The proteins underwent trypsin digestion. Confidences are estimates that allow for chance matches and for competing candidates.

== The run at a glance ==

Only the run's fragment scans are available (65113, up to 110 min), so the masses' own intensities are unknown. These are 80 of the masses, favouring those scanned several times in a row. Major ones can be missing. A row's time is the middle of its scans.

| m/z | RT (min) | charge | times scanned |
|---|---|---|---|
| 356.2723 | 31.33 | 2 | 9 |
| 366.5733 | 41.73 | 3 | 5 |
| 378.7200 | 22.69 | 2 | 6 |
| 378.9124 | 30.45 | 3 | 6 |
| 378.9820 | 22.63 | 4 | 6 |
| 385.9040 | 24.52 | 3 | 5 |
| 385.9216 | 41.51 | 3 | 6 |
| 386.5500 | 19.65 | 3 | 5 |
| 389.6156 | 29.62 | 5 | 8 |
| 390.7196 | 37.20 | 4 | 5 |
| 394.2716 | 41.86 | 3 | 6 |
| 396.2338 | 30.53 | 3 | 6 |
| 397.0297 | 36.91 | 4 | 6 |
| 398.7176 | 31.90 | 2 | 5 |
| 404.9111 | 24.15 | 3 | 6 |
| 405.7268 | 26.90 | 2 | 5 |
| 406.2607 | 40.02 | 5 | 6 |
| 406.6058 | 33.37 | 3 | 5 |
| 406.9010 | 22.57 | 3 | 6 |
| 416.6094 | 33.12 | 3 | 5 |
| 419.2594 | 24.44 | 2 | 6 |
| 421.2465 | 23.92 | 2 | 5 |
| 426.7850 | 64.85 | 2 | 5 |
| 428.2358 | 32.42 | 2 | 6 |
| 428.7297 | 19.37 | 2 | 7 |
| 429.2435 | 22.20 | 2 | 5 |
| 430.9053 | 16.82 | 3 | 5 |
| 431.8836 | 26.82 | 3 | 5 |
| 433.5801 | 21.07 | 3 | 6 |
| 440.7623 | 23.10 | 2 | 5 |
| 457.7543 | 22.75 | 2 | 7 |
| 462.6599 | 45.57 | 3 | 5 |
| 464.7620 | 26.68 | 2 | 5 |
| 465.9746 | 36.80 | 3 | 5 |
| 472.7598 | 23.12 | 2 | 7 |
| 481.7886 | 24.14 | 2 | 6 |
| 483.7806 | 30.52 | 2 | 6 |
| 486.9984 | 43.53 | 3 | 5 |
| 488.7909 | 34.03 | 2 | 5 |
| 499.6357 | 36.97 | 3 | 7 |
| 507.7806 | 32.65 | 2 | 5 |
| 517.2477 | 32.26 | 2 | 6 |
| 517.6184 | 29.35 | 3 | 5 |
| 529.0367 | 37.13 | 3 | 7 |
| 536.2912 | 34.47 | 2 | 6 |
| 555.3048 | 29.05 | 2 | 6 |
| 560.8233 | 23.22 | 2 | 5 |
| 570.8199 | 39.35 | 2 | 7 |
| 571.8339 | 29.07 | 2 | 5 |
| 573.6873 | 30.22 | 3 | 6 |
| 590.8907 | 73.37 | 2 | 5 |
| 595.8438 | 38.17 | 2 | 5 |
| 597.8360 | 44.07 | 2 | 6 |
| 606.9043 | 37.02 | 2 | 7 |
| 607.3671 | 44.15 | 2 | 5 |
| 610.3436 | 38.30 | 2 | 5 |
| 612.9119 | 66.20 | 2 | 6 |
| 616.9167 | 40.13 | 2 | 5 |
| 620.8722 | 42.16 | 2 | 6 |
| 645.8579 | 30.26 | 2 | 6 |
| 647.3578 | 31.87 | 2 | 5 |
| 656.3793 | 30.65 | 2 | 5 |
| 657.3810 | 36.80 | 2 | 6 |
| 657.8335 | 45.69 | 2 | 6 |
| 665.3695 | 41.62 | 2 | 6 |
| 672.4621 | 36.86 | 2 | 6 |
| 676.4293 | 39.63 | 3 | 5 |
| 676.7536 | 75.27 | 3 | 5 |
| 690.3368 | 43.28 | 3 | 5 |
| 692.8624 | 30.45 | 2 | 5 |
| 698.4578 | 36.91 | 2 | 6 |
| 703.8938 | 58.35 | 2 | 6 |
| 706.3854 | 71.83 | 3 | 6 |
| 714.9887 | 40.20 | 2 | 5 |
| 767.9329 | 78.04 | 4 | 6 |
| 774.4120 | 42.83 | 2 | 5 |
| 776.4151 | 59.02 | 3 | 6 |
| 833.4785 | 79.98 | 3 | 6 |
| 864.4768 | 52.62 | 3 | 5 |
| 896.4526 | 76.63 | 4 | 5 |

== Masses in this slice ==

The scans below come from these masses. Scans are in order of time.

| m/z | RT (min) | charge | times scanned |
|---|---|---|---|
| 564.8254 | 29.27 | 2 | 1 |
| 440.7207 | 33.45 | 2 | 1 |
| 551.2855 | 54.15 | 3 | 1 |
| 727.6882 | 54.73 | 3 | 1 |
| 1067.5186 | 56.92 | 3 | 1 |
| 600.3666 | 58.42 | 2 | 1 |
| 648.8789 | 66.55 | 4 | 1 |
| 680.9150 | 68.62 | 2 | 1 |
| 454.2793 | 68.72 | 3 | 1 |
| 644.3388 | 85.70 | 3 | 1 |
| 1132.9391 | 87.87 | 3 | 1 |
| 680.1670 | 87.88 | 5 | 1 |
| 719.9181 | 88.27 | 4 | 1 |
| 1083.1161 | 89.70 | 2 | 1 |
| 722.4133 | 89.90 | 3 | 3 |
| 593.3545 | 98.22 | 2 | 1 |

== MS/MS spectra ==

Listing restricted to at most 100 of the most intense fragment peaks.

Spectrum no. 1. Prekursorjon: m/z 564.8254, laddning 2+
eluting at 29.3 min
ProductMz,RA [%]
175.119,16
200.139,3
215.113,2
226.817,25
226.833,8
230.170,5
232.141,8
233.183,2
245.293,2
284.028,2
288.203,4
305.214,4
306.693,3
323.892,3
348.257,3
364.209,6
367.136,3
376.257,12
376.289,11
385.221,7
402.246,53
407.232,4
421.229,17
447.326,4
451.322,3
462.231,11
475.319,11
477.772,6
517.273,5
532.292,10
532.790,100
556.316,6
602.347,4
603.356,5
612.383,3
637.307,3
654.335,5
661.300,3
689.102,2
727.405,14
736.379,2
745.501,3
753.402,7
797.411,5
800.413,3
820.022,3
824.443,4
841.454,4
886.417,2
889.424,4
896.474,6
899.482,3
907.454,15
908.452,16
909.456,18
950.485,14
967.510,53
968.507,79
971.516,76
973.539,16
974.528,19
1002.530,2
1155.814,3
Candidate sequences:
#1 [TMTpro]-AVHDNLR - 0.99
Labelled peaks:
| m/z | ion |
|---|---|
| 175.119 | y1 |
| 288.203 | y2 |
| 305.214 | tag ion |
| 348.257 | a1 |
| 364.209 | b4++ |
| 367.136 | internal HDN |
| 376.257 | b1 |
| 385.221 | y3-NH3 |
| 402.246 | y3 |
| 421.229 | b5++ |
| 447.326 | a2 |
| 475.319 | b2 |
| 477.772 | b6++ |
| 517.273 | y4 |
| 556.316 | precursor-NH3++ |
| 612.383 | b3 |
| 637.307 | y5-NH3 |
| 654.335 | y5 |
| 727.405 | b4 |
| 736.379 | y6-NH3 |
| 753.402 | y6 |
| 841.454 | b5 |

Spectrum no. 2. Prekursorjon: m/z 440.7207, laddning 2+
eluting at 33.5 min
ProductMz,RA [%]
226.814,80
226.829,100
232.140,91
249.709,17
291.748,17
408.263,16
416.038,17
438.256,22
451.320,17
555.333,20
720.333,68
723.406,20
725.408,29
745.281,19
Candidate sequences: no peptide assigned

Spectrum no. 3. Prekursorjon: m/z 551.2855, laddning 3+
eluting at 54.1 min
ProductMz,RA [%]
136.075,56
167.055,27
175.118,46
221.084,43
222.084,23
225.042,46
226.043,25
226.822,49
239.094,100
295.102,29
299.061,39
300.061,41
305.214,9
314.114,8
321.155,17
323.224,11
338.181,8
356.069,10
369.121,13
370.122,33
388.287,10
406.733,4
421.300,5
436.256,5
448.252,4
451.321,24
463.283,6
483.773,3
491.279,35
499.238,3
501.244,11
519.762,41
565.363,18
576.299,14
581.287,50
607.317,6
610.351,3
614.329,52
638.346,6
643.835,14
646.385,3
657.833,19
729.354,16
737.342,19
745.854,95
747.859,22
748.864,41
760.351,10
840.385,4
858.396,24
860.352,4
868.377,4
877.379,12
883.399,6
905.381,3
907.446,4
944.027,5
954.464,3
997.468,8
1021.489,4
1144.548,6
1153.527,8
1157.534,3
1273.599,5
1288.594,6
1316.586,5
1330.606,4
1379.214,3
Candidate sequences:
#1 [TMTpro]-GEFREDLYYR - 0.99
Labelled peaks:
| m/z | ion |
|---|---|
| 136.075 | imm. Y |
| 175.118 | y1 |
| 305.214 | tag ion |
| 321.155 | y2-NH3 |
| 338.181 | y2 |
| 463.283 | a2 |
| 491.279 | b2 |
| 499.238 | y7-NH3++ |
| 501.244 | y3 |
| 519.762 | b6++ |
| 576.299 | b7++ |
| 581.287 | y8++ |
| 610.351 | a3 |
| 614.329 | y4 |
| 638.346 | b3 |
| 657.833 | b8++ |
| 729.354 | y5 |
| 840.385 | y6-H2O |
| 858.396 | y6 |
| 997.468 | y7-NH3 |
| 1021.489 | b6-NH3 |
| 1144.548 | y8-NH3 |

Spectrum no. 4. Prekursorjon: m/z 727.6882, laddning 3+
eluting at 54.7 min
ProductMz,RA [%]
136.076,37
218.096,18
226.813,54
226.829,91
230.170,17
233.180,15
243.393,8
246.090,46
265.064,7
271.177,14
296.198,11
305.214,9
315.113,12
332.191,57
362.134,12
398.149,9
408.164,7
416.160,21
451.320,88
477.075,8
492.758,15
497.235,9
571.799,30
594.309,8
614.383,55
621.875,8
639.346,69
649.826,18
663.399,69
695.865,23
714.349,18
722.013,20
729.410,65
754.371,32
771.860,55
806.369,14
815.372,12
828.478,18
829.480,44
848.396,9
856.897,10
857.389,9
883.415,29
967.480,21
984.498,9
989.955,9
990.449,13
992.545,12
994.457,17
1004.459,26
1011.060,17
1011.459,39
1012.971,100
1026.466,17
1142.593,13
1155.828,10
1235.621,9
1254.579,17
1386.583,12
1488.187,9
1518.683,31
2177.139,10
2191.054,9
Candidate sequences:
#1 [TMTpro]-RSDTYGWQEDSTYIR - 0.99
Labelled peaks:
| m/z | ion |
|---|---|
| 136.076 | imm. Y |
| 271.177 | y2-NH3 |
| 305.214 | tag ion |
| 332.191 | b3++ |
| 492.758 | b6++ |
| 497.235 | y8-H2O++ |
| 639.346 | y5 |
| 649.826 | b8++ |
| 714.349 | b9++ |
| 722.013 | precursor-NH3+++ |
| 754.371 | y6 |
| 771.860 | b10++ |
| 806.369 | b11-H2O++ |
| 815.372 | b11++ |
| 856.897 | b12-H2O++ |
| 857.389 | b12-NH3++ |
| 883.415 | y7 |
| 967.480 | b6-NH3 |
| 984.498 | b6 |
| 994.457 | y8-NH3 |
| 1254.579 | y10 |
| 1518.683 | y12 |

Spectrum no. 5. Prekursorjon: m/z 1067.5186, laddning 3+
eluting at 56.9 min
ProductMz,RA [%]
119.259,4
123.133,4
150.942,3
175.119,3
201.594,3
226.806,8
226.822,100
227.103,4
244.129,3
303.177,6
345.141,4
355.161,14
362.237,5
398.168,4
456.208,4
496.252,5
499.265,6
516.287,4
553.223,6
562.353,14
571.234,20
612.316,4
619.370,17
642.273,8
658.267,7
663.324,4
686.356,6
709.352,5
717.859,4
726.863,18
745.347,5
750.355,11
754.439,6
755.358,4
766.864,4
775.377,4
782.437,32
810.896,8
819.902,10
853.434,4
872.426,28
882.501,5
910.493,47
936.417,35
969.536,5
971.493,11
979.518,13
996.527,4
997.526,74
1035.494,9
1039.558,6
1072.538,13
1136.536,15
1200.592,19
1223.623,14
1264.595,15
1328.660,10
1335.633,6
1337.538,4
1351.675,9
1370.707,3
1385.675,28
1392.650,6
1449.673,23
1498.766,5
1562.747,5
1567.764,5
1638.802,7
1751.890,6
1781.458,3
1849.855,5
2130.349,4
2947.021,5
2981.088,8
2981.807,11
Candidate sequences:
#1 [TMTpro]-GSLGYQSPEQTDAIGGAGATVGESM[Oxidation]NVQR - 0.99
Labelled peaks:
| m/z | ion |
|---|---|
| 175.119 | y1 |
| 227.103 | internal PE |
| 303.177 | y2 |
| 345.141 | internal QTD |
| 355.161 | internal PEQ |
| 362.237 | b1 |
| 456.208 | internal PEQT |
| 499.265 | y4-NH3 |
| 516.287 | y4 |
| 562.353 | b3 |
| 571.234 | internal PEQTD |
| 619.370 | b4 |
| 642.273 | internal PEQTDA |
| 663.324 | y5 |
| 686.356 | y6-CH4SO |
| 750.355 | y6 |
| 754.439 | a5 |
| 782.437 | b5 |
| 872.426 | y8-CH4SO |
| 882.501 | a6 |
| 910.493 | b6 |
| 936.417 | y8 |
| 969.536 | a7 |
| 971.493 | y9-CH4SO |
| 979.518 | b7-H2O |
| 997.526 | b7 |
| 1035.494 | y9 |
| 1072.538 | y10-CH4SO |
| 1136.536 | y10 |
| 1200.592 | y12-CH4SO |
| 1223.623 | b9 |
| 1264.595 | y12 |
| 1328.660 | y14-CH4SO |
| 1335.633 | y13 |
| 1351.675 | b10 |
| 1385.675 | y15-CH4SO |
| 1392.650 | y14 |
| 1449.673 | y15 |
| 1498.766 | y16-CH4SO |
| 1562.747 | y16 |
| 1567.764 | b12 |
| 1638.802 | b13 |
| 1751.890 | b14 |
| 1849.855 | y19 |

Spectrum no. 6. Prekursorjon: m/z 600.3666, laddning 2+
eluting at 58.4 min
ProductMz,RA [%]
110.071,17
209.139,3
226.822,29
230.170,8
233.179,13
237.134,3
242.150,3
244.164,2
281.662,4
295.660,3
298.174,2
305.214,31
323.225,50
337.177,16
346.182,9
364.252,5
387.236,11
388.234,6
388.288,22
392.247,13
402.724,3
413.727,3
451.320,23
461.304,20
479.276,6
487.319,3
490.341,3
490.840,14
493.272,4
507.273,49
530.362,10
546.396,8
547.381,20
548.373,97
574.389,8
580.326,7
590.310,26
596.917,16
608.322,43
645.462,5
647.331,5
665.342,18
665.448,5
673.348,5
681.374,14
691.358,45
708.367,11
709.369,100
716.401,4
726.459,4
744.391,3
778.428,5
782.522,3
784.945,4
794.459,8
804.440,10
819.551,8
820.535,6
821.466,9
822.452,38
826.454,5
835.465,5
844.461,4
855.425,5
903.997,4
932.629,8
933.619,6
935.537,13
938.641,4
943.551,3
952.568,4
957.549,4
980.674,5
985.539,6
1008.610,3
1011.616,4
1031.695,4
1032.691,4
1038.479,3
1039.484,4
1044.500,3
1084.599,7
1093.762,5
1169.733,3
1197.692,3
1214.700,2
Candidate sequences: no reliable match

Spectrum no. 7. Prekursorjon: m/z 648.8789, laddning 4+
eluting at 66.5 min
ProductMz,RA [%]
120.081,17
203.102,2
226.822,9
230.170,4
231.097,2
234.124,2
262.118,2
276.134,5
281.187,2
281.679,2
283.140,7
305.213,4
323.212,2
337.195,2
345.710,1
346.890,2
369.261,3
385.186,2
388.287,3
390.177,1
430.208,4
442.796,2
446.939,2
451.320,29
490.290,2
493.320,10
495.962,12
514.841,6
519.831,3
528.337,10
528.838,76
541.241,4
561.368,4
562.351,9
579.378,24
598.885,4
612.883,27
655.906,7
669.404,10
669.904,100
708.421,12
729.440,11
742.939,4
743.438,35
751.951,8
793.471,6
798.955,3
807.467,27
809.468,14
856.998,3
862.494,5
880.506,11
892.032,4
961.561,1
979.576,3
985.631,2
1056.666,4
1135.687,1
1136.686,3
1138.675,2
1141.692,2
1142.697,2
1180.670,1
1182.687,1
Candidate sequences:
#1 [TMTpro]-K[TMTpro]FTAPANFQVATEQK[TMTpro] - 0.99
Labelled peaks:
| m/z | ion |
|---|---|
| 120.081 | imm. F |
| 203.102 | internal TE-CO |
| 231.097 | internal TE |
| 234.124 | internal NF-CO |
| 262.118 | internal NF |
| 276.134 | internal FQ |
| 281.679 | y2-NH3++ |
| 283.140 | internal PAN |
| 305.213 | tag ion |
| 345.710 | y3-H2O++ |
| 369.261 | b1++ |
| 390.177 | internal NFQ |
| 430.208 | internal PANF |
| 442.796 | b2++ |
| 451.320 | y1 |
| 490.290 | y6++ |
| 493.320 | b3++ |
| 519.831 | b4-H2O++ |
| 528.838 | b4++ |
| 561.368 | y2-H2O |
| 562.351 | y2-NH3 |
| 579.378 | y2 |
| 612.883 | b6++ |
| 669.904 | b7++ |
| 708.421 | y3 |
| 743.438 | b8++ |
| 798.955 | b9-NH3++ |
| 807.467 | b9++ |
| 809.468 | y4 |
| 856.998 | b10++ |
| 862.494 | y5-H2O |
| 880.506 | y5 |
| 961.561 | y6-H2O |
| 979.576 | y6 |
| 985.631 | b3 |
| 1056.666 | b4 |
| 1136.686 | b5-NH3 |

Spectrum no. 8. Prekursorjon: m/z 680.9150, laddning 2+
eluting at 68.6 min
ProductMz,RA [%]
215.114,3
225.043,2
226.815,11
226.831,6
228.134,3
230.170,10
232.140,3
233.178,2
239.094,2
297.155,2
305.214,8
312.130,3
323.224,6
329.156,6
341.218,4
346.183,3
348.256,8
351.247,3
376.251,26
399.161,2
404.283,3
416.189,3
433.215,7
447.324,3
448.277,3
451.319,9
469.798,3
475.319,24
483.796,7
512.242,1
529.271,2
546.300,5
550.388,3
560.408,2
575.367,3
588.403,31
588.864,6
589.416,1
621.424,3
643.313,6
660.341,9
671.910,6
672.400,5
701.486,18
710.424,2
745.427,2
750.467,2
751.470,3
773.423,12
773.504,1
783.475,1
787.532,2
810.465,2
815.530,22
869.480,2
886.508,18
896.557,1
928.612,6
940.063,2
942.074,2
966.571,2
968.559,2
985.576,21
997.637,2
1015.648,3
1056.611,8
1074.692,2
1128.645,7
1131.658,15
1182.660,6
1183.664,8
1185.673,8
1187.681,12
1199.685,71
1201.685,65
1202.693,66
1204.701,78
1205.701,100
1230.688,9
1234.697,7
Candidate sequences:
#1 [TMTpro]-AVLLNLSNGR - 0.99
Labelled peaks:
| m/z | ion |
|---|---|
| 215.114 | y2-NH3 |
| 232.140 | y2 |
| 305.214 | tag ion |
| 329.156 | y3-NH3 |
| 341.218 | internal LLN |
| 346.183 | y3 |
| 348.256 | a1 |
| 376.251 | b1 |
| 416.189 | y4-NH3 |
| 433.215 | y4 |
| 447.324 | a2 |
| 475.319 | b2 |
| 529.271 | y5-NH3 |
| 546.300 | y5 |
| 560.408 | a3 |
| 588.403 | b3 |
| 643.313 | y6-NH3 |
| 660.341 | y6 |
| 671.910 | precursor-H2O++ |
| 672.400 | precursor-NH3++ |
| 701.486 | b4 |
| 773.423 | y7 |
| 787.532 | a5 |
| 815.530 | b5 |
| 869.480 | y8-NH3 |
| 886.508 | y8 |
| 928.612 | b6 |
| 968.559 | y9-NH3 |
| 985.576 | y9 |
| 997.637 | b7-H2O |
| 1015.648 | b7 |

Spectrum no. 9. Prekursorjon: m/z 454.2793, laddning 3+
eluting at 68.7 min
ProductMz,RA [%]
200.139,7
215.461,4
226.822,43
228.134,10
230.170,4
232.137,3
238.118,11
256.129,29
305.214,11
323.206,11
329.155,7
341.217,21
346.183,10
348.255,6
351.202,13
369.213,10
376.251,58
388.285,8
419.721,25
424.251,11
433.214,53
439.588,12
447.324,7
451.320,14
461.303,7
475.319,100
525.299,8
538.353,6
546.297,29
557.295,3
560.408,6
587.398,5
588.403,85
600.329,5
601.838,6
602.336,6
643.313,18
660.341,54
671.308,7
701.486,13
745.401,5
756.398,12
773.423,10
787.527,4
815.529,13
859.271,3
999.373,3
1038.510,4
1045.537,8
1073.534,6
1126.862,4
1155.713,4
The same neutral mass as scan 8, in a different charge state and at about the same time. Recurring here: scan 8's b4, b5, y2, y3, y4, y5, y6 and y7.
Candidate sequences:
#1 [TMTpro]-AVLLNLSNGR - 0.99
Labelled peaks:
| m/z | ion |
|---|---|
| 200.139 | internal LN-CO |
| 228.134 | internal LN |
| 232.137 | y2 |
| 305.214 | tag ion |
| 329.155 | y3-NH3 |
| 341.217 | internal LLN |
| 346.183 | y3 |
| 348.255 | a1 |
| 376.251 | b1 |
| 433.214 | y4 |
| 447.324 | a2 |
| 475.319 | b2 |
| 546.297 | y5 |
| 560.408 | a3 |
| 588.403 | b3 |
| 643.313 | y6-NH3 |
| 660.341 | y6 |
| 701.486 | b4 |
| 756.398 | y7-NH3 |
| 773.423 | y7 |
| 815.529 | b5 |

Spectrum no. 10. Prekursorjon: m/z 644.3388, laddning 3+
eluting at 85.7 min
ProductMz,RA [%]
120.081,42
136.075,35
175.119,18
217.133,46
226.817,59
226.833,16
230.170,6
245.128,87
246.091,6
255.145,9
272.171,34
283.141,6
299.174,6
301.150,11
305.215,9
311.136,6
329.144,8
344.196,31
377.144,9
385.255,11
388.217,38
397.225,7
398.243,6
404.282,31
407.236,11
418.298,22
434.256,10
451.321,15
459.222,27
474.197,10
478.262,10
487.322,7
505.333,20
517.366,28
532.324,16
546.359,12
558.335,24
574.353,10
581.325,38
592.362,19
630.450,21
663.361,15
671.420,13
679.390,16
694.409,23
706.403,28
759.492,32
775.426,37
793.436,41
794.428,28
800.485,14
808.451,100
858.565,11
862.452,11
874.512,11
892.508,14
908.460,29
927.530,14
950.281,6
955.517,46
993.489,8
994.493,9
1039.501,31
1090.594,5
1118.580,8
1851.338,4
Candidate sequences:
#1 [TMTpro]-VTSNSVMNS[Formyl]FFIPR - 0.90
Labelled peaks:
| m/z | ion |
|---|---|
| 120.081 | imm. F |
| 175.119 | y1 |
| 255.145 | y2-NH3 |
| 272.171 | y2 |
| 283.141 | internal NSV-H2O |
| 301.150 | internal NSV |
| 305.215 | tag ion |
| 377.144 | internal NS[Formyl]F |
| 385.255 | y3 |
| 404.282 | b1 |
| 487.322 | b2-H2O |
| 505.333 | b2 |
| 532.324 | y4 |
| 574.353 | b3-H2O |
| 592.362 | b3 |
| 679.390 | y5 |
| 706.403 | b4 |
| 775.426 | b5-H2O |
| 793.436 | b5 |
| 892.508 | b6 |
| 908.460 | y7 |
| 1039.501 | y8 |

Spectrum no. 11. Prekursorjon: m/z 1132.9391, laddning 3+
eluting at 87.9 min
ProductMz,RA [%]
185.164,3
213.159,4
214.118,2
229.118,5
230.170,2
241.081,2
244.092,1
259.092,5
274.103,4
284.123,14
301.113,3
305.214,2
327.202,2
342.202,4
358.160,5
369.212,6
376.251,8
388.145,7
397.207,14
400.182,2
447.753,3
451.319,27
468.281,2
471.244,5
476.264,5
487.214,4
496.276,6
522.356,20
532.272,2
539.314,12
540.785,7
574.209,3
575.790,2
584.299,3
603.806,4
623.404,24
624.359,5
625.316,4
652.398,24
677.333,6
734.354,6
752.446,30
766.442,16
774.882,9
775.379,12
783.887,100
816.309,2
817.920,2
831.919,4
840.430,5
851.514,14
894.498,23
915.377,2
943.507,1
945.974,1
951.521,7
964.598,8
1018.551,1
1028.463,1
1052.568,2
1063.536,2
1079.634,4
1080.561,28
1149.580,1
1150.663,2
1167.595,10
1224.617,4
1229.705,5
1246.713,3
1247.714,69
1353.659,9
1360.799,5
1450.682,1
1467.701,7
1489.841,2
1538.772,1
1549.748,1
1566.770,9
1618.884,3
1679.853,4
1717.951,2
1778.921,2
Candidate sequences:
#1 [TMTpro]-AYINQGESGENVLVEEIPADLVETAK[TMTpro] - 0.99
Labelled peaks:
| m/z | ion |
|---|---|
| 185.164 | internal VL-CO |
| 213.159 | internal VL |
| 214.118 | internal NV |
| 229.118 | internal VE |
| 241.081 | internal EE-H2O |
| 244.092 | internal EN |
| 259.092 | internal EE |
| 274.103 | internal GES |
| 284.123 | internal PAD |
| 301.113 | internal GEN |
| 305.214 | tag ion |
| 327.202 | internal NVL |
| 342.202 | internal LVE |
| 358.160 | internal VEE |
| 376.251 | b1 |
| 388.145 | internal SGEN |
| 397.207 | internal IPAD |
| 400.182 | internal GENV |
| 451.319 | y1 |
| 471.244 | internal LVEE |
| 496.276 | internal PADLV |
| 522.356 | y2 |
| 539.314 | b2 |
| 623.404 | y3 |
| 624.359 | y9++ |
| 625.316 | internal PADLVE |
| 652.398 | b3 |
| 752.446 | y4 |
| 766.442 | b4 |
| 851.514 | y5 |
| 894.498 | b5 |
| 951.521 | b6 |
| 964.598 | y6 |
| 1052.568 | a7 |
| 1063.536 | b7-NH3 |
| 1079.634 | y7 |
| 1080.561 | b7 |
| 1149.580 | b8-H2O |
| 1150.663 | y8 |
| 1167.595 | b8 |
| 1224.617 | b9 |
| 1229.705 | y9-H2O |
| 1247.714 | y9 |
| 1353.659 | b10 |
| 1360.799 | y10 |
| 1450.682 | b11-NH3 |
| 1467.701 | b11 |
| 1489.841 | y11 |
| 1538.772 | a12 |
| 1549.748 | b12-NH3 |
| 1566.770 | b12 |
| 1618.884 | y12 |
| 1679.853 | b13 |
| 1717.951 | y13 |
| 1778.921 | b14 |

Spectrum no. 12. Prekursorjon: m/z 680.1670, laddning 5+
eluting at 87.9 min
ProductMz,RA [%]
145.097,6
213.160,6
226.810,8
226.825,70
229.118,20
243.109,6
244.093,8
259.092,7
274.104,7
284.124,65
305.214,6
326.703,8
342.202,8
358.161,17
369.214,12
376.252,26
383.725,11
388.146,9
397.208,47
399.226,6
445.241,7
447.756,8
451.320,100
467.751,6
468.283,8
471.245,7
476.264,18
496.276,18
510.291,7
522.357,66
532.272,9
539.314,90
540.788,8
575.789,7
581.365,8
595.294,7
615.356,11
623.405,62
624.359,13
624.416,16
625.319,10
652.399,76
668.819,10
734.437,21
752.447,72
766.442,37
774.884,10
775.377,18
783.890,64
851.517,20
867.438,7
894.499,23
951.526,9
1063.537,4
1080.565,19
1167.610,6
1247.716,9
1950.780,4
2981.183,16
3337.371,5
The same neutral mass as scan 11, in a different charge state and at about the same time. Recurring here: that scan's b7, y1, y2, y3, y4, y5, y9 and y9++.
Candidate sequences:
#1 [TMTpro]-AYINQGESGENVLVEEIPADLVETAK[TMTpro] - 0.99
Labelled peaks:
| m/z | ion |
|---|---|
| 213.160 | internal VL |
| 229.118 | internal VE |
| 243.109 | internal NQ |
| 244.093 | internal EN |
| 259.092 | internal EE |
| 274.104 | internal GES |
| 284.124 | internal PAD |
| 305.214 | tag ion |
| 342.202 | internal LVE |
| 358.161 | internal VEE |
| 376.252 | b1 |
| 388.146 | internal SGEN |
| 397.208 | internal IPAD |
| 399.226 | internal ADLV |
| 451.320 | y1 |
| 471.245 | internal LVEE |
| 496.276 | internal PADLV |
| 522.357 | y2 |
| 539.314 | b2 |
| 615.356 | y9-H2O++ |
| 623.405 | y3 |
| 624.359 | y9++ |
| 625.319 | internal PADLVE |
| 652.399 | b3 |
| 734.437 | y4-H2O |
| 752.447 | y4 |
| 766.442 | b4 |
| 851.517 | y5 |
| 894.499 | b5 |
| 951.526 | b6 |
| 1063.537 | b7-NH3 |
| 1080.565 | b7 |
| 1247.716 | y9 |

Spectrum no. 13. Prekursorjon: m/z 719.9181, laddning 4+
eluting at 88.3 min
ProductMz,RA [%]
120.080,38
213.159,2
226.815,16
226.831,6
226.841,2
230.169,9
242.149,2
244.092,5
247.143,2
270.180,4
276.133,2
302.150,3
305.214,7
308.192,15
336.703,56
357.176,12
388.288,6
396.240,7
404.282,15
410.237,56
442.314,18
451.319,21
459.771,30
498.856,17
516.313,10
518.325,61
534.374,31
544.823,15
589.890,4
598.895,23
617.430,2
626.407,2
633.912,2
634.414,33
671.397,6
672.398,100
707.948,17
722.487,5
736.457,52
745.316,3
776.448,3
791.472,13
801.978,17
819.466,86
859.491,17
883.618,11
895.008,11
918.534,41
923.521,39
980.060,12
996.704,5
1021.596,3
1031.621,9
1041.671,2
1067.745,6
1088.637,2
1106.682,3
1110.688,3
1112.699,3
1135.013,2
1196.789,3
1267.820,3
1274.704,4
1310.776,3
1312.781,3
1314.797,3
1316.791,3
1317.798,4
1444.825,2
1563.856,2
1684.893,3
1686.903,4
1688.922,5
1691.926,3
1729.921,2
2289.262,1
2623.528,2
Candidate sequences:
#1 [TMTpro]-VNPGFVLGADMGFAEAIK[TMTpro]K[TMTpro] - 0.99
Labelled peaks:
| m/z | ion |
|---|---|
| 120.080 | imm. F |
| 213.159 | internal VL |
| 242.149 | internal LGA |
| 244.092 | internal GAD |
| 247.143 | internal FV |
| 270.180 | internal VLG |
| 276.133 | internal GFA |
| 302.150 | internal PGF |
| 305.214 | tag ion |
| 357.176 | internal LGAD |
| 404.282 | b1 |
| 442.314 | y2++ |
| 451.319 | y1 |
| 498.856 | y3++ |
| 518.325 | b2 |
| 534.374 | y4++ |
| 589.890 | y5-H2O++ |
| 598.895 | y5++ |
| 617.430 | internal AIK[TMTpro] |
| 634.414 | y6++ |
| 672.398 | b4 |
| 707.948 | y7++ |
| 736.457 | y8++ |
| 791.472 | a5 |
| 801.978 | y9++ |
| 819.466 | b5 |
| 859.491 | y10++ |
| 883.618 | y2 |
| 895.008 | y11++ |
| 918.534 | b6 |
| 923.521 | y12++ |
| 980.060 | y13++ |
| 996.704 | y3 |
| 1031.621 | b7 |
| 1067.745 | y4 |
| 1088.637 | b8 |
| 1196.789 | y5 |
| 1267.820 | y6 |
| 1274.704 | b10 |

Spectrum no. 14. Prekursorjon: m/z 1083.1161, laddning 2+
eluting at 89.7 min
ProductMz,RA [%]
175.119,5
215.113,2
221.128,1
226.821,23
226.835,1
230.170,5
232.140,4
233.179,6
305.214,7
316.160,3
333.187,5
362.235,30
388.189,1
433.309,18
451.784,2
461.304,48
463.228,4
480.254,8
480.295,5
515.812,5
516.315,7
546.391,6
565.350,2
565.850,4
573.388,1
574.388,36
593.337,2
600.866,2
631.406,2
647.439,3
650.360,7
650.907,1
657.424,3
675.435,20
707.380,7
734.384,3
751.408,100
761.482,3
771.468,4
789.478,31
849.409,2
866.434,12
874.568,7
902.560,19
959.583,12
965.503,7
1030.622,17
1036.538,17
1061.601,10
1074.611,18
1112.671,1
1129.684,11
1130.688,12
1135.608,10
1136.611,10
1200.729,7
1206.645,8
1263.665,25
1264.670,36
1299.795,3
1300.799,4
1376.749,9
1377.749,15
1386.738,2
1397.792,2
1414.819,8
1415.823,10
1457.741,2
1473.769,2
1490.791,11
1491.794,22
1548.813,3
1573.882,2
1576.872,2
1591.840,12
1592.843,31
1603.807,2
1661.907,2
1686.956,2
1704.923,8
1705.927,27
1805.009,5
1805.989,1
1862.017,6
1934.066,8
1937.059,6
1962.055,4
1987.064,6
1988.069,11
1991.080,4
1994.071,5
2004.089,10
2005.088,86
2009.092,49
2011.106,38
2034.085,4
Candidate sequences:
#1 [TMTpro]-GVLTNLGAVAVDTGIFTGR - 0.99
Labelled peaks:
| m/z | ion |
|---|---|
| 175.119 | y1 |
| 215.113 | y2-NH3 |
| 232.140 | y2 |
| 305.214 | tag ion |
| 316.160 | y3-NH3 |
| 333.187 | y3 |
| 362.235 | b1 |
| 433.309 | a2 |
| 461.304 | b2 |
| 463.228 | y4-NH3 |
| 480.254 | y4 |
| 546.391 | a3 |
| 574.388 | b3 |
| 593.337 | y5 |
| 647.439 | a4 |
| 650.360 | y6 |
| 657.424 | b4-H2O |
| 675.435 | b4 |
| 734.384 | y7-NH3 |
| 751.408 | y7 |
| 761.482 | a5 |
| 771.468 | b5-H2O |
| 789.478 | b5 |
| 849.409 | y8-NH3 |
| 866.434 | y8 |
| 874.568 | a6 |
| 902.560 | b6 |
| 959.583 | b7 |
| 965.503 | y9 |
| 1030.622 | b8 |
| 1036.538 | y10 |
| 1112.671 | b9-NH3 |
| 1129.684 | b9 |
| 1130.688 | b9 13C |
| 1135.608 | y11 |
| 1136.611 | y11 13C |
| 1200.729 | b10 |
| 1206.645 | y12 |
| 1263.665 | y13 |
| 1264.670 | y13 13C |
| 1299.795 | b11 |
| 1300.799 | b11 13C |
| 1376.749 | y14 |
| 1377.749 | y14 13C |
| 1397.792 | b12-NH3 |
| 1414.819 | b12 |
| 1415.823 | b12 13C |
| 1473.769 | y15-NH3 |
| 1490.791 | y15 |
| 1591.840 | y16 |
| 1704.923 | y17 |

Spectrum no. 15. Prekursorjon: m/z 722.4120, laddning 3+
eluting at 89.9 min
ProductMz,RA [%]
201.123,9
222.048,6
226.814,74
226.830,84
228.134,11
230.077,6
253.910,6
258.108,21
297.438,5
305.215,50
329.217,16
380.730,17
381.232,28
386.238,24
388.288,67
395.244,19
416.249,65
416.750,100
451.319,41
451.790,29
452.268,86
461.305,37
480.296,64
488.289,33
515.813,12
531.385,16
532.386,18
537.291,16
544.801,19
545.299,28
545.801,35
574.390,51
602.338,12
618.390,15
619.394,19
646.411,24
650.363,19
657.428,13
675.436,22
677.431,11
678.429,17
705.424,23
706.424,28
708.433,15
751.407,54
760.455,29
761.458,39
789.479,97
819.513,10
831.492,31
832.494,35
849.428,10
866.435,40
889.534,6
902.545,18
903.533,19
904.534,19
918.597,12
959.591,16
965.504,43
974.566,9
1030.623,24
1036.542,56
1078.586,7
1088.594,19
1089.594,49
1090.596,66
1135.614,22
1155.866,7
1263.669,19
The same neutral mass as scan 14, in a different charge state and at about the same time. The peaks in common include scan 14's b8, y6, y7, y8, y9, y10, y11 and y13.
Candidate sequences:
#1 [TMTpro]-GVLTNLGAVAVDTGIFTGR - 0.99
Labelled peaks:
| m/z | ion |
|---|---|
| 228.134 | internal GAV |
| 305.215 | tag ion |
| 461.305 | b2 |
| 574.390 | b3 |
| 650.363 | y6 |
| 657.428 | b4-H2O |
| 675.436 | b4 |
| 751.407 | y7 |
| 789.479 | b5 |
| 866.435 | y8 |
| 959.591 | b7 |
| 965.504 | y9 |
| 1030.623 | b8 |
| 1036.542 | y10 |
| 1135.614 | y11 |
| 1263.669 | y13 |

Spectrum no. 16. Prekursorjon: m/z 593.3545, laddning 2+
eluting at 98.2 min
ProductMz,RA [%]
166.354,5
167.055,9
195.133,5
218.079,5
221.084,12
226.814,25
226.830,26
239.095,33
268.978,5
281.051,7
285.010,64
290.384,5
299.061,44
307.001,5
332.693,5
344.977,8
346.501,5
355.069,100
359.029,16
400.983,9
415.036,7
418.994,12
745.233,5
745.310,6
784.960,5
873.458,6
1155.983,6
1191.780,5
Candidate sequences: no reliable match

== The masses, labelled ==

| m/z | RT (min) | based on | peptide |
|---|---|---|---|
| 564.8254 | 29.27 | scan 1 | [TMTpro]-AVHDNLR |
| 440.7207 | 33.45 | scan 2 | unlabelled |
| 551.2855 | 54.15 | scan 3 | [TMTpro]-GEFREDLYYR |
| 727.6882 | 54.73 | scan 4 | [TMTpro]-RSDTYGWQEDSTYIR |
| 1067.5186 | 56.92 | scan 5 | [TMTpro]-GSLGYQSPEQTDAIGGAGATVGESM[Oxidation]NVQR |
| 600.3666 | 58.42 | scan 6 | unlabelled |
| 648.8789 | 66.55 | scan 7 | [TMTpro]-K[TMTpro]FTAPANFQVATEQK[TMTpro] |
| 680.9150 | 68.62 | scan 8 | [TMTpro]-AVLLNLSNGR |
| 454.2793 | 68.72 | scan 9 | [TMTpro]-AVLLNLSNGR |
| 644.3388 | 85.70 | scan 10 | [TMTpro]-VTSNSVMNS[Formyl]FFIPR |
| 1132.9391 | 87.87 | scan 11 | [TMTpro]-AYINQGESGENVLVEEIPADLVETAK[TMTpro] |
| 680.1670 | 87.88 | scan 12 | [TMTpro]-AYINQGESGENVLVEEIPADLVETAK[TMTpro] |
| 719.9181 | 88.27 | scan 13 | [TMTpro]-VNPGFVLGADMGFAEAIK[TMTpro]K[TMTpro] |
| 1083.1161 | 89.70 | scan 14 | [TMTpro]-GVLTNLGAVAVDTGIFTGR |
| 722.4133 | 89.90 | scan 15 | [TMTpro]-GVLTNLGAVAVDTGIFTGR |
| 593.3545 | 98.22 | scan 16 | unlabelled |